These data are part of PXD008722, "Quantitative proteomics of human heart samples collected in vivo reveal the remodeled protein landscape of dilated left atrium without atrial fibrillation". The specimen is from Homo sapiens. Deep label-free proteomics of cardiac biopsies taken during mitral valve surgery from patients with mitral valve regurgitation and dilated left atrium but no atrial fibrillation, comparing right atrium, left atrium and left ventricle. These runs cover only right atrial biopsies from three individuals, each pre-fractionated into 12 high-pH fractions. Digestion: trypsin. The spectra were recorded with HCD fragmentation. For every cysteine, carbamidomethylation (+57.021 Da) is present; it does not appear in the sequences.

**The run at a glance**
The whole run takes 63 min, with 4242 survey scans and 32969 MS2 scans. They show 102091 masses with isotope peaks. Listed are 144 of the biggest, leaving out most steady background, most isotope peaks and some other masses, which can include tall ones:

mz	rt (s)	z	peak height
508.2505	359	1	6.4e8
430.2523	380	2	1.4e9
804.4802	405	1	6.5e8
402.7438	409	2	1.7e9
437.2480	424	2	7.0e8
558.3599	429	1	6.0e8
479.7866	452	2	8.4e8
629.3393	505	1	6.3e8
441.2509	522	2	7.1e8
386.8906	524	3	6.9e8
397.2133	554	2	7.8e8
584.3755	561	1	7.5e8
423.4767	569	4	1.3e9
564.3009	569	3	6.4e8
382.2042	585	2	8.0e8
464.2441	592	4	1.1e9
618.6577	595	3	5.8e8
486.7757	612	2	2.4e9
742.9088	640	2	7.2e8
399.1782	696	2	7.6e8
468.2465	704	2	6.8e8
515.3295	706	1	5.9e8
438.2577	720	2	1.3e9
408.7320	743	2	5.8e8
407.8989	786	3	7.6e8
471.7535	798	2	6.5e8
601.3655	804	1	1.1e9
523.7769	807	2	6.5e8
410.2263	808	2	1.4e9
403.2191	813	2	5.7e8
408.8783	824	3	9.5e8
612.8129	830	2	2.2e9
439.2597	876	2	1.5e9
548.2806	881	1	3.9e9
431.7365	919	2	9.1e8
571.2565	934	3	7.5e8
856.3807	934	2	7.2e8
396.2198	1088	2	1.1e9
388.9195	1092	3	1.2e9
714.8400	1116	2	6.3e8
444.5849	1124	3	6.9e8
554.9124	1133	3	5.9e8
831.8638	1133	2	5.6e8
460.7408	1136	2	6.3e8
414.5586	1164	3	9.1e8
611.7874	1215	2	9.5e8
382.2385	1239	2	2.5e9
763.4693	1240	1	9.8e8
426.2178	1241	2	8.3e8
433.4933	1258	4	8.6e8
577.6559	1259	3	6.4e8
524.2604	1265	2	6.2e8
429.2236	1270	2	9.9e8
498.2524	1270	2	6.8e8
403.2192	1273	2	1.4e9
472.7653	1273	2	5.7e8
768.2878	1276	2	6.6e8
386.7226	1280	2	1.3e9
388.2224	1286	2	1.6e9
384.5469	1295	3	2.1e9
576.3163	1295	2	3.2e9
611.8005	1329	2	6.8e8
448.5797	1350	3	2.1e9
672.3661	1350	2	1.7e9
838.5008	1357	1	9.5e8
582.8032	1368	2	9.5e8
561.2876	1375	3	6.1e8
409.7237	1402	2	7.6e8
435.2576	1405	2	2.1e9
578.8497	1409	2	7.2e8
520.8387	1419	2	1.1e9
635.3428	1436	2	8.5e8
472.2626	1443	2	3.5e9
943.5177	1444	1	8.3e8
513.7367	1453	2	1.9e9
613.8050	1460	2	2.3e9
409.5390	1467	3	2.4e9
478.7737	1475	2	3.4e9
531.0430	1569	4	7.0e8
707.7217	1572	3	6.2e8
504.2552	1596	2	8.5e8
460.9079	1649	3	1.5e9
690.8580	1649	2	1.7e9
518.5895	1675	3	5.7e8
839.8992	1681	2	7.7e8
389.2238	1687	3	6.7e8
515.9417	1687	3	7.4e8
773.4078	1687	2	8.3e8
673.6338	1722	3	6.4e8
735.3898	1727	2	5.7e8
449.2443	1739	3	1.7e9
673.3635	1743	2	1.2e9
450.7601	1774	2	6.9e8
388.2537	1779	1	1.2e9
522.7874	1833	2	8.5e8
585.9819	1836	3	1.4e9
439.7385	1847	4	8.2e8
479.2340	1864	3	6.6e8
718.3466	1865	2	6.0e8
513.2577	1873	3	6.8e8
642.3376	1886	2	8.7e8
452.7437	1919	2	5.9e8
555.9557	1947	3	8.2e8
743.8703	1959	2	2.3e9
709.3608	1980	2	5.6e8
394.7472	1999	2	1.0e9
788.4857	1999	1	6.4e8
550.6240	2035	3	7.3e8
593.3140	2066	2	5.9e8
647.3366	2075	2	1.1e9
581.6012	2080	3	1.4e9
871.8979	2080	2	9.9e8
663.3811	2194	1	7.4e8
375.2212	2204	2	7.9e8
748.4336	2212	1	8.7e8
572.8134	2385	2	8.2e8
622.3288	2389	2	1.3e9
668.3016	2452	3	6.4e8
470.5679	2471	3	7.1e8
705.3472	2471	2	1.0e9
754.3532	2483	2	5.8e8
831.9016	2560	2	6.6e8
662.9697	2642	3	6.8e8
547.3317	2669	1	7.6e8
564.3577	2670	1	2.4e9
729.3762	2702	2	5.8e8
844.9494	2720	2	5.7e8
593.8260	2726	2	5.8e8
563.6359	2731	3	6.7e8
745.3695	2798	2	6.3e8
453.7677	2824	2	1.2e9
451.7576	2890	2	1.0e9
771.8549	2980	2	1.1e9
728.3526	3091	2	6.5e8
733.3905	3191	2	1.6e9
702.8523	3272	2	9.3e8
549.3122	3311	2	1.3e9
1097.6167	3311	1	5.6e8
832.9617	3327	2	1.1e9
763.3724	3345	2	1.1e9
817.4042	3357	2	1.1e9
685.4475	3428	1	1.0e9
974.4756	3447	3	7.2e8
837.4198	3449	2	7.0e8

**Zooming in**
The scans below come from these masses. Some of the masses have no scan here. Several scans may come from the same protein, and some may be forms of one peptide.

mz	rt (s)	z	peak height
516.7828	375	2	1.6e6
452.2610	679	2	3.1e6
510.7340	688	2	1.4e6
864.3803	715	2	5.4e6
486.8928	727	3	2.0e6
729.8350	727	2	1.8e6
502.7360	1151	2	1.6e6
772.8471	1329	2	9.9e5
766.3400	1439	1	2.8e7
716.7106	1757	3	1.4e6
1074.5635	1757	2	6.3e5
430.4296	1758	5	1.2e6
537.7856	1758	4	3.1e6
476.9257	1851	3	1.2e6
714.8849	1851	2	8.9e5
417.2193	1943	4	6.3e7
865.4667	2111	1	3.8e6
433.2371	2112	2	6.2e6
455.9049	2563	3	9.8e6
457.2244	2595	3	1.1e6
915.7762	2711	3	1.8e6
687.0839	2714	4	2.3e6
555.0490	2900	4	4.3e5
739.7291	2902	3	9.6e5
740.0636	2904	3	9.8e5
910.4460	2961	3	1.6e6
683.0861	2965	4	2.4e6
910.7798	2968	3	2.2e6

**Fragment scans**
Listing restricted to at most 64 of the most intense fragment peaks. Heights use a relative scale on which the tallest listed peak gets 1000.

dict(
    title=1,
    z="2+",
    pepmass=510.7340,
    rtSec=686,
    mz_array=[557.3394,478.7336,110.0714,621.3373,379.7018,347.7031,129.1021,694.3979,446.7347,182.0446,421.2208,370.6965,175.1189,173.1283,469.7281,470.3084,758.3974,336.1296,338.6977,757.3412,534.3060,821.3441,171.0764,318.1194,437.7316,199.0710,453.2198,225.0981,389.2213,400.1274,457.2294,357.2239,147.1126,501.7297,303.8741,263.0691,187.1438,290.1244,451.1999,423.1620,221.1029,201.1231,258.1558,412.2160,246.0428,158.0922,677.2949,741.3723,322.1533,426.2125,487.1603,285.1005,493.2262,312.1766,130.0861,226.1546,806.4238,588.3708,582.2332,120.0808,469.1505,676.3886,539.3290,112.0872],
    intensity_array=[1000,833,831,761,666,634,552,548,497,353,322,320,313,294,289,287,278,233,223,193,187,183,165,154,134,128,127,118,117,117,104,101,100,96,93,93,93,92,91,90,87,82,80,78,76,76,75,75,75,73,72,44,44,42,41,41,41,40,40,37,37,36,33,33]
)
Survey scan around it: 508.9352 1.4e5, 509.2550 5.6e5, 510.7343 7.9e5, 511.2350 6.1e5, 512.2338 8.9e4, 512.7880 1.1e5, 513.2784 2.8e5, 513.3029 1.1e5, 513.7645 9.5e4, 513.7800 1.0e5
Proposed sequence: DM(+15.99)HSLVM(+15.99)R
Confidence: 99%
Could also be: n/a
Source protein: SPRY domain-containing protein 7 (SPRYD7, Q5W111)
Ions assigned: 175.12 is y1 | 322.15 is y2 | 421.22 is y3 | 534.31 is y4 | 621.34 is y5 | 758.40 is y6 | 379.70 is y6 2+ | 453.22 is y7 2+ | 263.07 is b2 | 400.13 is b3 | 487.16 is b4 | 158.09 is y1-NH3 | 258.16 is y2-CH4SO | 357.22 is y3-CH4SO | 470.31 is y4-CH4SO | 557.34 is y5-CH4SO | 694.40 is y6-CH4SO | 741.37 is y6-NH3 | 347.70 is y6-CH4SO 2+ | 370.70 is y6-H2O 2+ | 199.07 is b2-CH4SO | 336.13 is b3-CH4SO | 423.16 is b4-CH4SO | 469.15 is b4-H2O | 582.23 is b5-H2O | 478.73 is p-CH4SO 2+ | 501.73 is p-H2O 2+ | 110.07 is imm H | 112.09 is imm R-NH3

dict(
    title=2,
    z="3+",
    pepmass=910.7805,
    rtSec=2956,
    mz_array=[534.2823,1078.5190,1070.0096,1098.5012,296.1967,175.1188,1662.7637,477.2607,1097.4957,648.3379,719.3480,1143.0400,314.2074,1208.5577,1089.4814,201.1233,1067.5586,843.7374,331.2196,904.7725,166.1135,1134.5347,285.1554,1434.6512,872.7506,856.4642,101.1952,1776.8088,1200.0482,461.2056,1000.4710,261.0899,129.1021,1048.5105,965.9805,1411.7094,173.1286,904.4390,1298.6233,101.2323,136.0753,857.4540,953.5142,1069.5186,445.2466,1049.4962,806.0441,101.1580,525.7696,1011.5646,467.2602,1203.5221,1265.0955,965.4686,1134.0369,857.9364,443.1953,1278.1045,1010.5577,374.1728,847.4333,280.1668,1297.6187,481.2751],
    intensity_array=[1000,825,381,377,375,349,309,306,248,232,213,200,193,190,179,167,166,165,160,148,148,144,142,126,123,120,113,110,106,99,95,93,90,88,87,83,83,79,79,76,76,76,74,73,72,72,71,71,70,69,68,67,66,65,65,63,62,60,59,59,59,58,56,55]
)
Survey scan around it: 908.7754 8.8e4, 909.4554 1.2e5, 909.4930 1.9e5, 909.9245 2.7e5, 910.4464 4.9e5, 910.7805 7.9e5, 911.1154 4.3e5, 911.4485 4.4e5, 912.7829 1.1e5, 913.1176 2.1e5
Proposed sequence: LSLMEPESEFRDIDNPPAEVERR selected as M+1
Confidence: 99%
Could also be: n/a
Source protein: Perilipin-1 (PLIN1, O60240)
Ions assigned: 175.12 is y1 | 331.22 is y2 | 166.11 is y2 2+ | 280.17 is y4 2+ | 856.46 is y7 | 953.51 is y8 | 477.26 is y8 2+ | 1067.56 is y9 | 534.28 is y9 2+ | 648.34 is y11 2+ | 965.47 is y16 2+ | 1078.52 is y18 2+ | 1143.04 is y19 2+ | 1208.56 is y20 2+ | 806.04 is y20 3+ | 1265.10 is y21 2+ | 843.74 is y21 3+ | 872.75 is y22 3+ | 201.12 is b2 | 314.21 is b3 | 445.25 is b4 | 1434.65 is b12 | 1662.76 is b14 | 1776.81 is b15 | 1200.05 is b21 2+ | 1278.10 is b22 2+ | 525.77 is y9-NH3 2+ | 1069.52 is y18-H2O 2+ | 1070.01 is y18-NH3 2+ | 1134.04 is y19-H2O 2+ | 1134.53 is y19-NH3 2+ | 296.20 is b3-H2O | 173.13 is a2 | 904.44 is p-H2O 3+ | 904.77 is p-NH3 3+ | 261.09 is int(ME) | 374.17 is int(LME) | 461.21 is int(SLME)

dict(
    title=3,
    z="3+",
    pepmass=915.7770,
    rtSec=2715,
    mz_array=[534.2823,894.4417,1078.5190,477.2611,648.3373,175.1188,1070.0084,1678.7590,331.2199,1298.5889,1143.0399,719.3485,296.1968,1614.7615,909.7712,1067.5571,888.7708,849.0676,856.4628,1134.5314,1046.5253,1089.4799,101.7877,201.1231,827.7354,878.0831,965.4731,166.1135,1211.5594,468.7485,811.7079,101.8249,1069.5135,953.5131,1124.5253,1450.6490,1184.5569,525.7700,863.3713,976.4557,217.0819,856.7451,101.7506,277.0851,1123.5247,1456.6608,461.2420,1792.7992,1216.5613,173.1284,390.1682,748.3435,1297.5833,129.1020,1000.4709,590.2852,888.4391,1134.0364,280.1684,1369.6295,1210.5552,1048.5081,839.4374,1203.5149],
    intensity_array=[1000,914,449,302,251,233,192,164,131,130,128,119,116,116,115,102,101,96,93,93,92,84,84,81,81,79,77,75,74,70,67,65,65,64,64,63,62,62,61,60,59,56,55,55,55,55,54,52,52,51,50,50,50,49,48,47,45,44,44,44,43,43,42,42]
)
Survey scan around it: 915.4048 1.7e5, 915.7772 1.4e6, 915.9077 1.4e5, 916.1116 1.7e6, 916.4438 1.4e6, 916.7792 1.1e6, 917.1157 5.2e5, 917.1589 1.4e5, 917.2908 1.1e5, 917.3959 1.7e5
Proposed sequence: LSLM(+15.99)EPESEFRDIDNPPAEVERR
Confidence: 99%
Could also be: n/a
Source protein: Perilipin-1 (PLIN1, O60240)
Ions assigned: 175.12 is y1 | 331.22 is y2 | 166.11 is y2 2+ | 280.17 is y4 2+ | 856.46 is y7 | 953.51 is y8 | 477.26 is y8 2+ | 1067.56 is y9 | 534.28 is y9 2+ | 648.34 is y11 2+ | 965.47 is y16 2+ | 1078.52 is y18 2+ | 1143.04 is y19 2+ | 1216.56 is y20 2+ | 849.07 is y21 3+ | 878.08 is y22 3+ | 201.12 is b2 | 461.24 is b4 | 590.29 is b5 | 1450.65 is b12 | 1678.76 is b14 | 1792.80 is b15 | 839.44 is y7-NH3 | 468.75 is y8-NH3 2+ | 525.77 is y9-NH3 2+ | 1069.51 is y18-H2O 2+ | 1070.01 is y18-NH3 2+ | 1134.04 is y19-H2O 2+ | 1184.56 is y20-CH4SO 2+ | 296.20 is b3-H2O | 1614.76 is b14-CH4SO | 1134.53 is b20-H2O 2+ | 173.13 is a2 | 894.44 is p-CH4SO 3+ | 909.77 is p-H2O 3+ | 217.08 is int(ES) | 277.09 is int(M(+15.99)E) | 390.17 is int(LM(+15.99)E)

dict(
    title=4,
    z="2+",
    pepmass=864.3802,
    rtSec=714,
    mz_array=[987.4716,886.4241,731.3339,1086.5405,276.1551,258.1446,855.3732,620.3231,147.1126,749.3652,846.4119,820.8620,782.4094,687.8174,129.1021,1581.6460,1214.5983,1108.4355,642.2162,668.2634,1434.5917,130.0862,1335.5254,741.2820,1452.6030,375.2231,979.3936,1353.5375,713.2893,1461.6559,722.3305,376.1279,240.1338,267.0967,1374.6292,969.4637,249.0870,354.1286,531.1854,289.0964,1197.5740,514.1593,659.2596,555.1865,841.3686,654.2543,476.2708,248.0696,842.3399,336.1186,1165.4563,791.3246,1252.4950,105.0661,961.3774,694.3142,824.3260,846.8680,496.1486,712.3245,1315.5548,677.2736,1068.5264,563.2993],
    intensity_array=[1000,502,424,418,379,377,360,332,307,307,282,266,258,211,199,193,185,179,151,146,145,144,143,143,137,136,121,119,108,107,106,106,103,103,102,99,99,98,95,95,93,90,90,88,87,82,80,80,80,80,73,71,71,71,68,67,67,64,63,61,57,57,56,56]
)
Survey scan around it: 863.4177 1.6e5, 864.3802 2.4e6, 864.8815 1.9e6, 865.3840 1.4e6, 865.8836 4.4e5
Proposed sequence: no reliable match

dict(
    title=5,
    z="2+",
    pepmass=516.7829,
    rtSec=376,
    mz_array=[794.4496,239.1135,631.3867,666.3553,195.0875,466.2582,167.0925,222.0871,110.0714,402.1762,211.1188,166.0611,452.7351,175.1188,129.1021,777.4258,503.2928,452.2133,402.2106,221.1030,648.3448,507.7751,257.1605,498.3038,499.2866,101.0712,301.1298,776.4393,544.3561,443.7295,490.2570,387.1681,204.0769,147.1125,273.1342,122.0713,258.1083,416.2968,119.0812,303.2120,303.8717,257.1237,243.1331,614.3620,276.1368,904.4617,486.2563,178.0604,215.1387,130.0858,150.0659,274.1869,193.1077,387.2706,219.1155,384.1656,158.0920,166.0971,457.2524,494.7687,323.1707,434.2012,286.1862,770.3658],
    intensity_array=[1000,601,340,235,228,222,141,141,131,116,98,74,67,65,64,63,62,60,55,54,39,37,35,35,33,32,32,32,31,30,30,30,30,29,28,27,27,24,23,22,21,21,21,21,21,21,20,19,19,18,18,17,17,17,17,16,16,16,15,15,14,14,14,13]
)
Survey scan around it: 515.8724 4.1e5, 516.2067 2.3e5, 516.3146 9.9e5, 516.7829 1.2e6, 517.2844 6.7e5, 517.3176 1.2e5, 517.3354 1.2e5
Proposed sequence: THYSQLRK
Confidence: 99%
Could also be: n/a
Source protein: Perilipin-1 (PLIN1, O60240)
Ions assigned: 147.11 is y1 | 303.21 is y2 | 416.30 is y3 | 544.36 is y4 | 631.39 is y5 | 794.45 is y6 | 466.26 is y7 2+ | 239.11 is b2 | 402.18 is b3 | 443.73 is b7 2+ | 129.10 is y1-H2O | 130.09 is y1-NH3 | 286.19 is y2-NH3 | 614.36 is y5-NH3 | 776.44 is y6-H2O | 777.43 is y6-NH3 | 457.25 is y7-H2O 2+ | 221.10 is b2-H2O | 384.17 is b3-H2O | 211.12 is a2 | 507.78 is p-H2O 2+ | 273.13 is int(HY-CO) | 301.13 is int(HY) | 101.07 is imm Q | 110.07 is imm H

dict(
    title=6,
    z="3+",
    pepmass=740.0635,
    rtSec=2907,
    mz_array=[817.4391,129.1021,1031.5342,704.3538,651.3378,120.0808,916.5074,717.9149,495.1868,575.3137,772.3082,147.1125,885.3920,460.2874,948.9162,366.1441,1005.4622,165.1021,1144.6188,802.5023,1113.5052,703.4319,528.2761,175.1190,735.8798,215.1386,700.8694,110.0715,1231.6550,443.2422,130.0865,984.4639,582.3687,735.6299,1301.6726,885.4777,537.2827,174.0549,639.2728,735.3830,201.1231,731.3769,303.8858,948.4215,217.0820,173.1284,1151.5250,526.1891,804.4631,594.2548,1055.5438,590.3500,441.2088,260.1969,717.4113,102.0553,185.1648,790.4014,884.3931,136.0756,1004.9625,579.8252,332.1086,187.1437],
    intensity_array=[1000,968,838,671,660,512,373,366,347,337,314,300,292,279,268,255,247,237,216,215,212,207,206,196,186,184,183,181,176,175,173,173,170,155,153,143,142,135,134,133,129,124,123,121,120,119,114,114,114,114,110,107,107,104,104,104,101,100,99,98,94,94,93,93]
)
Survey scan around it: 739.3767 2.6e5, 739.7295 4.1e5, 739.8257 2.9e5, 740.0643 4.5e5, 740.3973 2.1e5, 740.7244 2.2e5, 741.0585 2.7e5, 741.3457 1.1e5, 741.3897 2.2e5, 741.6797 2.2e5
Proposed sequence: KRSPISTDTSLDVLEDATLR selected as M+1
Confidence: 99%
Could also be: n/a
Source protein: Sodium channel protein type 7 subunit alpha (SCN7A, Q01118)
Ions assigned: 175.12 is y1 | 460.29 is y4 | 575.31 is y5 | 704.35 is y6 | 817.44 is y7 | 916.51 is y8 | 1031.53 is y9 | 1144.62 is y10 | 1231.66 is y11 | 582.37 is b5 | 885.48 is b8 | 443.24 is b8 2+ | 537.28 is b10 2+ | 1301.67 is b12 | 651.34 is b12 2+ | 700.87 is b13 2+ | 1055.54 is b10-H2O | 528.28 is b10-H2O 2+ | 173.13 is int(IS-CO) | 187.14 is int(TL-CO) | 201.12 is int(IS) | 215.14 is int(TL) | 217.08 is int(TD) | 102.06 is imm E

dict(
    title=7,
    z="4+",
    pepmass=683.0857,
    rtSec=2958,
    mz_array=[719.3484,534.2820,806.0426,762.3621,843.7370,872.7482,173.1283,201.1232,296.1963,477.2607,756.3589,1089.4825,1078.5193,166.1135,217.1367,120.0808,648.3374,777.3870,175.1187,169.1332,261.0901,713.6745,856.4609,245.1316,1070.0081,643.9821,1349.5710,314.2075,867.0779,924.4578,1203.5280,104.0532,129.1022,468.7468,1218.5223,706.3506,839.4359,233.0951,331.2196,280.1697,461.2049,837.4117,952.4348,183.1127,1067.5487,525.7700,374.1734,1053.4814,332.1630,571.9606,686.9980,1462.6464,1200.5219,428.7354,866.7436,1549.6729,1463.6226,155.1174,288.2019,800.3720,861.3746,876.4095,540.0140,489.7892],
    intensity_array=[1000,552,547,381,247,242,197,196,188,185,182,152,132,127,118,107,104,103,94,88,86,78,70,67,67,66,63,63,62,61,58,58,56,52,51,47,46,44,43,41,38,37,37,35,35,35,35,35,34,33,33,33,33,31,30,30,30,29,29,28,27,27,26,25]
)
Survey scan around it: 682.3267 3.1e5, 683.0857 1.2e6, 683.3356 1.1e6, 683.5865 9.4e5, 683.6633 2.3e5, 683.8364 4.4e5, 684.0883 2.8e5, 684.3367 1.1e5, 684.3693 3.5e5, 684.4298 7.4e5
Compared with scan 3, the neutral mass is about 16.00 Da lighter. Recurring here: scan 3's y2 2+, y4 2+, y7, y8 2+, y9, y9 2+, y11 2+ and y18 2+. Moved by the same mass, divided by the ion's charge: scan 3's y21 3+ to 843.74, y22 3+ to 872.75.
Proposed sequence: LSLMEPESEFRDIDNPPAEVERR
Confidence: 99%
Could also be: n/a
Source protein: Perilipin-1 (PLIN1, O60240)
Ions assigned: 175.12 is y1 | 331.22 is y2 | 166.11 is y2 2+ | 280.17 is y4 2+ | 856.46 is y7 | 428.74 is y7 2+ | 477.26 is y8 2+ | 1067.55 is y9 | 534.28 is y9 2+ | 648.34 is y11 2+ | 571.96 is y14 3+ | 643.98 is y16 3+ | 687.00 is y17 3+ | 1078.52 is y18 2+ | 719.35 is y18 3+ | 762.36 is y19 3+ | 806.04 is y20 3+ | 843.74 is y21 3+ | 872.75 is y22 3+ | 201.12 is b2 | 314.21 is b3 | 839.44 is y7-NH3 | 468.75 is y8-NH3 2+ | 525.77 is y9-NH3 2+ | 1070.01 is y18-NH3 2+ | 183.11 is b2-H2O | 296.20 is b3-H2O | 173.13 is a2 | 217.14 is int(LM-CO) | 233.10 is int(ME-CO) | 245.13 is int(LM) | 261.09 is int(ME) | 332.16 is int(SLM) | 374.17 is int(LME) | 461.20 is int(SLME) | 104.05 is imm M | 120.08 is imm F

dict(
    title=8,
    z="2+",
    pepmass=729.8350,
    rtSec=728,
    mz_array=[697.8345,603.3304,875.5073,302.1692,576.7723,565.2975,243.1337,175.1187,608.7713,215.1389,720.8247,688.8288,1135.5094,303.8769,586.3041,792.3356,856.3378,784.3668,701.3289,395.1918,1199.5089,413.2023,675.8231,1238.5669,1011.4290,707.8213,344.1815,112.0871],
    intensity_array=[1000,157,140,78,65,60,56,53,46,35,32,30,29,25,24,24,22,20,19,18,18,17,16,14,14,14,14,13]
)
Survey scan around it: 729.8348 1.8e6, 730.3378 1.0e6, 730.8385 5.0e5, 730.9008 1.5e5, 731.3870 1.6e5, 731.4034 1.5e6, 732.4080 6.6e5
Proposed sequence: IETSYM(+15.99)DGTNRR
Confidence: 90%
Could also be: n/a
Source protein: Nidogen-1 (NID1, P14543)
Ions assigned: 175.12 is y1 | 603.33 is y5 | 608.77 is y10 2+ | 243.13 is b2 | 344.18 is b3 | 856.34 is b7 | 586.30 is y5-NH3 | 701.33 is y6-NH3 | 1011.43 is y8-NH3 | 1199.51 is y10-NH3 | 576.77 is y10-CH4SO 2+ | 413.20 is b4-H2O | 792.34 is b7-CH4SO | 215.14 is a2 | 697.83 is p-CH4SO 2+ | 720.82 is p-H2O 2+ | 112.09 is imm R-NH3

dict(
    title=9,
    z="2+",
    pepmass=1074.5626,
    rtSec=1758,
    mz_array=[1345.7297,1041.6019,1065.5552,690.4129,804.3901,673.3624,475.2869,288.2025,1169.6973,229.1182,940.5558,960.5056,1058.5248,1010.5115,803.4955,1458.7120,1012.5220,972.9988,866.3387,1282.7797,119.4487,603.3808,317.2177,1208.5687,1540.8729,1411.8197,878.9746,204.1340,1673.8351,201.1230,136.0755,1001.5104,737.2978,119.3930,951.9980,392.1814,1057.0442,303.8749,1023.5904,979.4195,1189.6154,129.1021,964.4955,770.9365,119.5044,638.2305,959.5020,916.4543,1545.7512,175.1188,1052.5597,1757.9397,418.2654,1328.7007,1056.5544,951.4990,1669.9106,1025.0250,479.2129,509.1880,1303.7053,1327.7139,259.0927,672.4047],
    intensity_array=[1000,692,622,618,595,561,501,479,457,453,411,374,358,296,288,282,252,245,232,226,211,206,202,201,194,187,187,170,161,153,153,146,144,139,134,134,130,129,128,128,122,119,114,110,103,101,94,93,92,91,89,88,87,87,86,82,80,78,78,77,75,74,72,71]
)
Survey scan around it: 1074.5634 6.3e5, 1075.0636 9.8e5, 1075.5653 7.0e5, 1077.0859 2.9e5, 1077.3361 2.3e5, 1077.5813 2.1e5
Proposed sequence: VEYSEEELKTHISKGTLGK
Confidence: 99%
Could also be: n/a
Source protein: X-ray repair cross-complementing protein 6 (XRCC6, P12956)
Ions assigned: 204.13 is y2 | 317.22 is y3 | 418.27 is y4 | 475.29 is y5 | 603.38 is y6 | 690.41 is y7 | 803.50 is y8 | 940.56 is y9 | 1041.60 is y10 | 1169.70 is y11 | 1282.78 is y12 | 1411.82 is y13 | 1540.87 is y14 | 770.94 is y14 2+ | 1669.91 is y15 | 878.97 is y16 2+ | 960.51 is y17 2+ | 1025.03 is y18 2+ | 229.12 is b2 | 392.18 is b3 | 479.21 is b4 | 737.30 is b6 | 866.34 is b7 | 979.42 is b8 | 1208.57 is b10 | 1458.71 is b12 | 1545.75 is b13 | 1673.84 is b14 | 916.45 is b16 2+ | 973.00 is b17 2+ | 1001.51 is b18 2+ | 129.10 is y1-H2O | 672.40 is y7-H2O | 1023.59 is y10-H2O | 951.50 is y17-H2O 2+ | 952.00 is y17-NH3 2+ | 201.12 is a2 | 1065.56 is p-H2O 2+ | 259.09 is int(EE) | 509.19 is int(EYSE) | 136.08 is imm Y

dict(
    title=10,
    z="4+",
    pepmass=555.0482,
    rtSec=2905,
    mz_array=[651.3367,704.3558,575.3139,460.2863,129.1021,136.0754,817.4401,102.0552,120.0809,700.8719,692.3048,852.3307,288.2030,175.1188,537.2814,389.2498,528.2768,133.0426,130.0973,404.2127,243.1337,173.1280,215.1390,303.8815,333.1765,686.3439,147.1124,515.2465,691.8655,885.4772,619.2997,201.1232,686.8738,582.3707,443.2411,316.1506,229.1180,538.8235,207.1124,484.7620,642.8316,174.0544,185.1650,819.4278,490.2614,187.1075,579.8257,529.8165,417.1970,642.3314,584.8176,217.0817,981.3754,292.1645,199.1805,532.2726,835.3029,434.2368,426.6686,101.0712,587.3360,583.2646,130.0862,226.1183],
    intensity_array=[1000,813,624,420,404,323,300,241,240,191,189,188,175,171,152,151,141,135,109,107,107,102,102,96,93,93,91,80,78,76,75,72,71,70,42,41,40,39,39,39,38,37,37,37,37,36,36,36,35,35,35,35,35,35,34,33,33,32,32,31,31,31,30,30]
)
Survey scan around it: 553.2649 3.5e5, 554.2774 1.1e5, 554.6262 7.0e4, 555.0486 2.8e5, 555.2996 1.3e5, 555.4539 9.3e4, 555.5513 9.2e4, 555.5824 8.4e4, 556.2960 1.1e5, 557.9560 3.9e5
Proposed sequence: KRSPISTDTSLDVLEDATLR
Confidence: 99%
Could also be: n/a
Source protein: Sodium channel protein type 7 subunit alpha (SCN7A, Q01118)
Ions assigned: 175.12 is y1 | 288.20 is y2 | 389.25 is y3 | 460.29 is y4 | 575.31 is y5 | 704.36 is y6 | 817.44 is y7 | 582.37 is b5 | 885.48 is b8 | 443.24 is b8 2+ | 537.28 is b10 2+ | 651.34 is b12 2+ | 700.87 is b13 2+ | 686.34 is y6-H2O | 434.24 is b8-H2O 2+ | 484.76 is b9-H2O 2+ | 528.28 is b10-H2O 2+ | 584.82 is b11-H2O 2+ | 642.33 is b12-H2O 2+ | 691.87 is b13-H2O 2+ | 173.13 is int(IS-CO) | 201.12 is int(IS) | 215.14 is int(TL) | 217.08 is int(TD) | 229.12 is int(LD) | 243.13 is int(LE) | 316.15 is int(SLD) | 417.20 is int(ISTD) | 102.06 is imm E | 642.83 is b12-H2O 2+ isotope

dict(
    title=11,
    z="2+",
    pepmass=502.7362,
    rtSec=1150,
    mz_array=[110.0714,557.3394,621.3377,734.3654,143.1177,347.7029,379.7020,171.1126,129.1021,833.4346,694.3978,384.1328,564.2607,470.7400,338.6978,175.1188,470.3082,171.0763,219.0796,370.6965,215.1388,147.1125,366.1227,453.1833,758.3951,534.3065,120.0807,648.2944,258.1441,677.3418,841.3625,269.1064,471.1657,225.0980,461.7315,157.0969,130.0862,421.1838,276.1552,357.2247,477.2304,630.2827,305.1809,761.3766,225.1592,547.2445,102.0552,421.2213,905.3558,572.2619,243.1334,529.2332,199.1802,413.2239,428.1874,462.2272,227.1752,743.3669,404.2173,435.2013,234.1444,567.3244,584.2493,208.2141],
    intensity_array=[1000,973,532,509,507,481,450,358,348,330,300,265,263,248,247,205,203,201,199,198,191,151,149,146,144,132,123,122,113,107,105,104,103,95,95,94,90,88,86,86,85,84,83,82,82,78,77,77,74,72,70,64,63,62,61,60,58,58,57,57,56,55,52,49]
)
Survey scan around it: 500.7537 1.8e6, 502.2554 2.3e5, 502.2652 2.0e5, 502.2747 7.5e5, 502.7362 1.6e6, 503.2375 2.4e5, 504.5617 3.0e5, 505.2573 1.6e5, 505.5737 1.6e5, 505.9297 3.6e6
Compared with scan 1, the neutral mass is about 16.00 Da lighter. Recurring here: that scan's y1, y3, y4, y5, y6 and y6 2+. Moved by the same mass: that scan's b3 to 384.13, b4 to 471.17.
Proposed sequence: DMHSLVM(+15.99)R
Confidence: 99%
Could also be: n/a
Source protein: SPRY domain-containing protein 7 (SPRYD7, Q5W111)
Ions assigned: 175.12 is y1 | 421.22 is y3 | 534.31 is y4 | 621.34 is y5 | 758.40 is y6 | 379.70 is y6 2+ | 384.13 is b3 | 471.17 is b4 | 584.25 is b5 | 357.22 is y3-CH4SO | 470.31 is y4-CH4SO | 557.34 is y5-CH4SO | 694.40 is y6-CH4SO | 347.70 is y6-CH4SO 2+ | 370.70 is y6-H2O 2+ | 366.12 is b3-H2O | 219.08 is a2 | 470.74 is p-CH4SO 2+ | 110.07 is imm H

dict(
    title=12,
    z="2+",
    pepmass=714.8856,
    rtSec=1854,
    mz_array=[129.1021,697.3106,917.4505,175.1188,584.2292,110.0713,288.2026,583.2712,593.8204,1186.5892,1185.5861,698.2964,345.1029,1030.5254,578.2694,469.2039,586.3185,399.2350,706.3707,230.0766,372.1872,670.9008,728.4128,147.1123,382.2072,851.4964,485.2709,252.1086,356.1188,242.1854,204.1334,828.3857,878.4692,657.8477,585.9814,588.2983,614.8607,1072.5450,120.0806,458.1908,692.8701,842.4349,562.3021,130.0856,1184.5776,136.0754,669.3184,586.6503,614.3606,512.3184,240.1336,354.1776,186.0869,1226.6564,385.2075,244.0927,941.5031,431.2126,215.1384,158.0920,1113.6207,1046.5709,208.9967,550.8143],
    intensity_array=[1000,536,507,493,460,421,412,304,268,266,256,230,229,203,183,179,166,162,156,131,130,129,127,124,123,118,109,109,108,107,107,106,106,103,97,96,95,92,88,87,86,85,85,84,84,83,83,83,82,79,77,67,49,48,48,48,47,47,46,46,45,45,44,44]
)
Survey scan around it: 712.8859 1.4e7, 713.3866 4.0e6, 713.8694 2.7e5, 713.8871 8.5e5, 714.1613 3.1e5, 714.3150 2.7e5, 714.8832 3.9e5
Proposed sequence: IERLPLEGNTMR
Confidence: 99%
Could also be: n/a
Source protein: Nidogen-1 (NID1, P14543)
Ions assigned: 175.12 is y1 | 578.27 is y5 | 917.45 is y8 | 1030.53 is y9 | 593.82 is y10 2+ | 399.24 is b3 | 512.32 is b4 | 851.50 is b7 | 562.30 is b10 2+ | 158.09 is y1-NH3 | 382.21 is b3-NH3 | 215.14 is a2 | 706.37 is p-NH3 2+

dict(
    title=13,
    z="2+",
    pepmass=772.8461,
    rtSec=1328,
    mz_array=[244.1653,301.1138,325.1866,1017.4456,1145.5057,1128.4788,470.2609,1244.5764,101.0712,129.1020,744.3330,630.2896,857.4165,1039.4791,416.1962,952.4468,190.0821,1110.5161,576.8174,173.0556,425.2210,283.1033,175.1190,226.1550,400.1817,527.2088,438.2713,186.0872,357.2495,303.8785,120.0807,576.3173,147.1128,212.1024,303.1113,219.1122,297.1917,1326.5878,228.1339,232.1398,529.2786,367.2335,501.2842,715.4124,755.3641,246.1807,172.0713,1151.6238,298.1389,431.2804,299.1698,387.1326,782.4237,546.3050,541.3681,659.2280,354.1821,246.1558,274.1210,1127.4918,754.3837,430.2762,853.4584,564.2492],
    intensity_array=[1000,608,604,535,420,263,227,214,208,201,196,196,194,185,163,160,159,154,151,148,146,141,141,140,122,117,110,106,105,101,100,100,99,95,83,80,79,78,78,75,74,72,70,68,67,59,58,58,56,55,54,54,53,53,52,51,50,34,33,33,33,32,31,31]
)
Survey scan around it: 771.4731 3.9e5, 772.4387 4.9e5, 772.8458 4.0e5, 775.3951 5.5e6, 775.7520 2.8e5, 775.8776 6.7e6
Proposed sequence: DGQVQCLNCPEPK
Confidence: 99%
Could also be: n/a
Source protein: E3 ubiquitin-protein ligase RNF14 (RNF14, Q9UBS8)
Ions assigned: 147.11 is y1 | 244.17 is y2 | 470.26 is y4 | 630.29 is y5 | 744.33 is y6 | 857.42 is y7 | 1017.45 is y8 | 1145.51 is y9 | 1244.58 is y10 | 173.06 is b2 | 301.11 is b3 | 400.18 is b4 | 129.10 is y1-H2O | 226.16 is y2-H2O | 1127.49 is y9-H2O | 1128.48 is y9-NH3 | 564.25 is y9-H2O 2+ | 283.10 is b3-H2O | 186.09 is int(GQ) | 228.13 is int(QV) | 274.12 is int(CL) | 387.13 is int(CPE) | 101.07 is imm Q

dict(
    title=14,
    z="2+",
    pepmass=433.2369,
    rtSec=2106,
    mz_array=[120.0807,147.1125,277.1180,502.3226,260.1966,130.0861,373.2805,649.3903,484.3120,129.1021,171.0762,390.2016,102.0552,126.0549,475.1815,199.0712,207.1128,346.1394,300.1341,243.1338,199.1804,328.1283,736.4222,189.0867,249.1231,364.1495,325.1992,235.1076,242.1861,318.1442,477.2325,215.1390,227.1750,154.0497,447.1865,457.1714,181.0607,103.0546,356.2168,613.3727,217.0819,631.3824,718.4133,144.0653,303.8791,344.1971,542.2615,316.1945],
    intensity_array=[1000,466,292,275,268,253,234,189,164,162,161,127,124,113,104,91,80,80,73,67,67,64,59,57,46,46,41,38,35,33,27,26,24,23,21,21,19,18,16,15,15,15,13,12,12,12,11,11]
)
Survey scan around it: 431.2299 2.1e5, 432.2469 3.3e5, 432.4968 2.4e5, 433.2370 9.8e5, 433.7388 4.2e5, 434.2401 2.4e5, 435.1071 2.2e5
Proposed sequence: ESFELIK
Confidence: 99%
Could also be: n/a
Source protein: Sodium channel protein type 7 subunit alpha (SCN7A, Q01118)
Ions assigned: 147.11 is y1 | 260.20 is y2 | 373.28 is y3 | 502.32 is y4 | 649.39 is y5 | 325.20 is y5 2+ | 736.42 is y6 | 217.08 is b2 | 364.15 is b3 | 129.10 is y1-H2O | 130.09 is y1-NH3 | 242.19 is y2-H2O | 484.31 is y4-H2O | 631.38 is y5-H2O | 316.19 is y5-H2O 2+ | 718.41 is y6-H2O | 199.07 is b2-H2O | 346.14 is b3-H2O | 475.18 is b4-H2O | 102.06 is a1 | 189.09 is a2 | 199.18 is int(LI-CO) | 207.11 is int(SF-CO) | 215.14 is int(EL-CO) | 227.18 is int(LI) | 235.11 is int(SF) | 243.13 is int(EL) | 249.12 is int(FE-CO) | 277.12 is int(FE) | 356.22 is int(ELI) | 390.20 is int(FEL) | 477.23 is int(SFEL) | 120.08 is imm F

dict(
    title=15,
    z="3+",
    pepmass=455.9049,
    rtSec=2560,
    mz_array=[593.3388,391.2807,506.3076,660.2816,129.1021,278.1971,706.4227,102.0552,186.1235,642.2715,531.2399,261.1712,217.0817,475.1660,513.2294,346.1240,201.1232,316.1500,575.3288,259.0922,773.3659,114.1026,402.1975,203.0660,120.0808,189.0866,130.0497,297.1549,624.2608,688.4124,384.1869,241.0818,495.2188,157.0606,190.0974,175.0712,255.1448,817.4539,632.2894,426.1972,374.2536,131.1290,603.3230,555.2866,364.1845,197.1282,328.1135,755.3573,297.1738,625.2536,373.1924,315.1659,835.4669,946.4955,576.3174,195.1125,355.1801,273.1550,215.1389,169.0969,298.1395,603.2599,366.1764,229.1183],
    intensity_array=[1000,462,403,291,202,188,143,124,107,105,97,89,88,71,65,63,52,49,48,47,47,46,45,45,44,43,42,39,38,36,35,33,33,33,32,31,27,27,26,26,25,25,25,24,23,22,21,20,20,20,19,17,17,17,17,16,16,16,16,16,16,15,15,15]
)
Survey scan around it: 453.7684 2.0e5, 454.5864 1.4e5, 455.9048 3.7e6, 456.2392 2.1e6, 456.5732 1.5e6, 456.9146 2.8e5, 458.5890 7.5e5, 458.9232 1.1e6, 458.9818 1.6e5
Proposed sequence: no confident match

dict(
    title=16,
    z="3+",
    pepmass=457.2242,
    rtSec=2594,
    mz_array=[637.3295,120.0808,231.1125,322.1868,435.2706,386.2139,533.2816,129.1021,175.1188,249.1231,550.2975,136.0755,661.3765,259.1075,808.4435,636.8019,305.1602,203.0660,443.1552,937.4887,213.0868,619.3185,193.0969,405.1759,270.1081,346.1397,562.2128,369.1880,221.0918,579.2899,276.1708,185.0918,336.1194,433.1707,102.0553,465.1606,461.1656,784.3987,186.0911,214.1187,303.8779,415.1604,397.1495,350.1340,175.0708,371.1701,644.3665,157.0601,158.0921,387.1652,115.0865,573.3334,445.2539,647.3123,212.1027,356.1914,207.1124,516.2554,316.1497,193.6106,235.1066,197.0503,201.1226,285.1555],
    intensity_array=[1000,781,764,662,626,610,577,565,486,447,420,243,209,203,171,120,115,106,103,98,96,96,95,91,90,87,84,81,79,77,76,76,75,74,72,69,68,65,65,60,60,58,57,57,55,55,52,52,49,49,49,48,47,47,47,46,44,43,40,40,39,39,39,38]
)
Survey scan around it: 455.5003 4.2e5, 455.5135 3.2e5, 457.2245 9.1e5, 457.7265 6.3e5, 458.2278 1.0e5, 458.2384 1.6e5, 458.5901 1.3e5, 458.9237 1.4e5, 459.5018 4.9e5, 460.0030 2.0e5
Proposed sequence: PDGYEFKFPNR
Confidence: 99%
Could also be: n/a
Source protein: Galectin-1 (LGALS1, P09382)
Ions assigned: 175.12 is y1 | 386.21 is y3 | 193.61 is y3 2+ | 533.28 is y4 | 661.38 is y5 | 808.44 is y6 | 937.49 is y7 | 579.29 is y9 2+ | 636.80 is y10 2+ | 213.09 is b2 | 270.11 is b3 | 433.17 is b4 | 562.21 is b5 | 158.09 is y1-NH3 | 369.19 is y3-NH3 | 516.26 is y4-NH3 | 415.16 is b4-H2O | 185.09 is a2 | 405.18 is a4 | 336.12 is int(DGY) | 350.13 is int(GYE) | 465.16 is int(DGYE) | 102.06 is imm E | 120.08 is imm F | 136.08 is imm Y

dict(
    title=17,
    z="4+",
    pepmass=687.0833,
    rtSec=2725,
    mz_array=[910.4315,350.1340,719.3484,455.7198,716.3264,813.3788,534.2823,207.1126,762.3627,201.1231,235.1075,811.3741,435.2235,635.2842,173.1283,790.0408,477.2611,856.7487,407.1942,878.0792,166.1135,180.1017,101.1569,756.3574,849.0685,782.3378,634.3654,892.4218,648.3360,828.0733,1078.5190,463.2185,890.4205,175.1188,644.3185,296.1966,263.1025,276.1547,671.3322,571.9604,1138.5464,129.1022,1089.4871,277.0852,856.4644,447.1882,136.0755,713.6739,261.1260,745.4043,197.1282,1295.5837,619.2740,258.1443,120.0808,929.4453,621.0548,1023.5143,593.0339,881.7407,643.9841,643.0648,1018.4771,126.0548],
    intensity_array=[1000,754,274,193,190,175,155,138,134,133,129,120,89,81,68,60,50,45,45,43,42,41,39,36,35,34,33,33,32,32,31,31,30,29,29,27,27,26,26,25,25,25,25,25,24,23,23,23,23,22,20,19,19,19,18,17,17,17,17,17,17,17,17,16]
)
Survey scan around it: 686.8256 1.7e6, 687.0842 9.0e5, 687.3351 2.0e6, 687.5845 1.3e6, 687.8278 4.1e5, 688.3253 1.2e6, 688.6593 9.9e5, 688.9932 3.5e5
The same neutral mass as scan 3, at another charge and at about the same time. Shared peaks include that scan's y2 2+, y7, y8 2+, y9 2+, y11 2+, y18 2+, y21 3+ and y22 3+.
Proposed sequence: LSLM(+15.99)EPESEFRDIDNPPAEVERR
Confidence: 99%
Could also be: n/a
Source protein: Perilipin-1 (PLIN1, O60240)
Ions assigned: 175.12 is y1 | 166.11 is y2 2+ | 856.46 is y7 | 477.26 is y8 2+ | 534.28 is y9 2+ | 648.34 is y11 2+ | 571.96 is y14 3+ | 643.98 is y16 3+ | 1078.52 is y18 2+ | 719.35 is y18 3+ | 762.36 is y19 3+ | 811.37 is y20 3+ | 849.07 is y21 3+ | 878.08 is y22 3+ | 201.12 is b2 | 296.20 is b3-H2O | 173.13 is a2 | 120.08 is imm F | 644.32 is y16 3+ isotope
Likely also present: SFDIPPPPMDEK (2+), giving 235.11 is b2 | 276.15 is y2 | 350.13 is b3 | 463.22 is b4 | 619.27 is y5 | 716.33 is y6 | 813.38 is y7 | 910.43 is y8 | 1023.51 is y9 | 1138.55 is y10

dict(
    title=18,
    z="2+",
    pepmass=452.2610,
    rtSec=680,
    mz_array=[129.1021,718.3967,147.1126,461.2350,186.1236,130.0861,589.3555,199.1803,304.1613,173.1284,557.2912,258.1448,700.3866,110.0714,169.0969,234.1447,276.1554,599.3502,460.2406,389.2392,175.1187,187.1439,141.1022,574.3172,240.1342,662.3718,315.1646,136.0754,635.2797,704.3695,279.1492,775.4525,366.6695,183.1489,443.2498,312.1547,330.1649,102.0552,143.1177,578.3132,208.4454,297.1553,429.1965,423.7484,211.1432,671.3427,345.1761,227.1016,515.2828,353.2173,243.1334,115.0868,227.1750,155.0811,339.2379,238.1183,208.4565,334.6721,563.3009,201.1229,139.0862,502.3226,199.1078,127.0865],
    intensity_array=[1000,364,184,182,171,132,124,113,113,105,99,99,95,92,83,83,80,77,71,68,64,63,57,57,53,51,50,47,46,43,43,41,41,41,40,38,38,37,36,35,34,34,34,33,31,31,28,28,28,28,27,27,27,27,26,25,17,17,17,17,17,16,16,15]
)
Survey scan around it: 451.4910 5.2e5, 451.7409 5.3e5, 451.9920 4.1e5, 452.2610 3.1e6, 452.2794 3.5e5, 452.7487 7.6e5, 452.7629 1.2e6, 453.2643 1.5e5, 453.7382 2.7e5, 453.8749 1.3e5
Proposed sequence: GKESLLEK
Confidence: 99%
Could also be: n/a
Source protein: R3H and coiled-coil domain-containing protein 1 (R3HCC1, Q9Y3T6)
Ions assigned: 147.11 is y1 | 276.16 is y2 | 389.24 is y3 | 502.32 is y4 | 589.36 is y5 | 718.40 is y6 | 423.75 is y7 2+ | 186.12 is b2 | 315.16 is b3 | 515.28 is b5 | 258.14 is b5 2+ | 129.10 is y1-H2O | 130.09 is y1-NH3 | 700.39 is y6-H2O | 169.10 is b2-NH3 | 297.16 is b3-H2O | 312.15 is int(ESL-H2O) | 330.16 is int(ESL) | 345.18 is int(KES) | 443.25 is int(ESLL) | 102.06 is imm E

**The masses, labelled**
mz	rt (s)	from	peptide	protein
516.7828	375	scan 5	THYSQLRK	PLIN1
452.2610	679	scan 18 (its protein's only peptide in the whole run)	GKESLLEK	R3HCC1 (rests on one peptide)
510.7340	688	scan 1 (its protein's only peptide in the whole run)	DM(+15.99)HSLVM(+15.99)R	SPRYD7 (rests on one peptide)
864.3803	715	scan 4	unknown	-
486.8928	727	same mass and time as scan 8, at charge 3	IETSYM(+15.99)DGTNRR	NID1
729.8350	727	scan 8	IETSYM(+15.99)DGTNRR	NID1
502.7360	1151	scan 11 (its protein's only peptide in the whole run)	DMHSLVM(+15.99)R	SPRYD7 (rests on one peptide)
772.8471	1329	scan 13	DGQVQCLNCPEPK	RNF14
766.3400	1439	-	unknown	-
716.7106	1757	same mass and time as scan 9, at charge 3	VEYSEEELKTHISKGTLGK	XRCC6
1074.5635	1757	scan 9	VEYSEEELKTHISKGTLGK	XRCC6
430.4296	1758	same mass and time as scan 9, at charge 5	VEYSEEELKTHISKGTLGK	XRCC6
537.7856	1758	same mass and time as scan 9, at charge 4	VEYSEEELKTHISKGTLGK	XRCC6
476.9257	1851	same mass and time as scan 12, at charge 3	IERLPLEGNTMR	NID1
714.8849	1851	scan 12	IERLPLEGNTMR	NID1
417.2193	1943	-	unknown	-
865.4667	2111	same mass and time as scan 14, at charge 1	ESFELIK	SCN7A
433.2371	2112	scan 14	ESFELIK	SCN7A
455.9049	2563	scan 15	unknown	-
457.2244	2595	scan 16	PDGYEFKFPNR	LGALS1
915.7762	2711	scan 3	LSLM(+15.99)EPESEFRDIDNPPAEVERR	PLIN1
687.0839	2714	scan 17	LSLM(+15.99)EPESEFRDIDNPPAEVERR	PLIN1
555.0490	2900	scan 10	KRSPISTDTSLDVLEDATLR	SCN7A
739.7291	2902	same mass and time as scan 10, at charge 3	KRSPISTDTSLDVLEDATLR	SCN7A
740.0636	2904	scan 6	KRSPISTDTSLDVLEDATLR selected as M+1	SCN7A
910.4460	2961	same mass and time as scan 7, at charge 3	LSLMEPESEFRDIDNPPAEVERR	PLIN1
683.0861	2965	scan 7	LSLMEPESEFRDIDNPPAEVERR	PLIN1
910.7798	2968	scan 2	LSLMEPESEFRDIDNPPAEVERR selected as M+1	PLIN1

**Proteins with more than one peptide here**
- Scans 2, 3, 5, 7 and 17: 2 peptides of Perilipin-1 (PLIN1, O60240). These scans cover residues 407-429 and 513-520 of its 522 residues.
- Scans 6, 10 and 14: 2 peptides of Sodium channel protein type 7 subunit alpha (SCN7A, Q01118). These scans cover residues 16-22 and 440-459 of its 1682 residues.
- Scans 8 and 12: 2 peptides of Nidogen-1 (NID1, P14543). These scans cover residues 954-965 and 1090-1101 of its 1247 residues.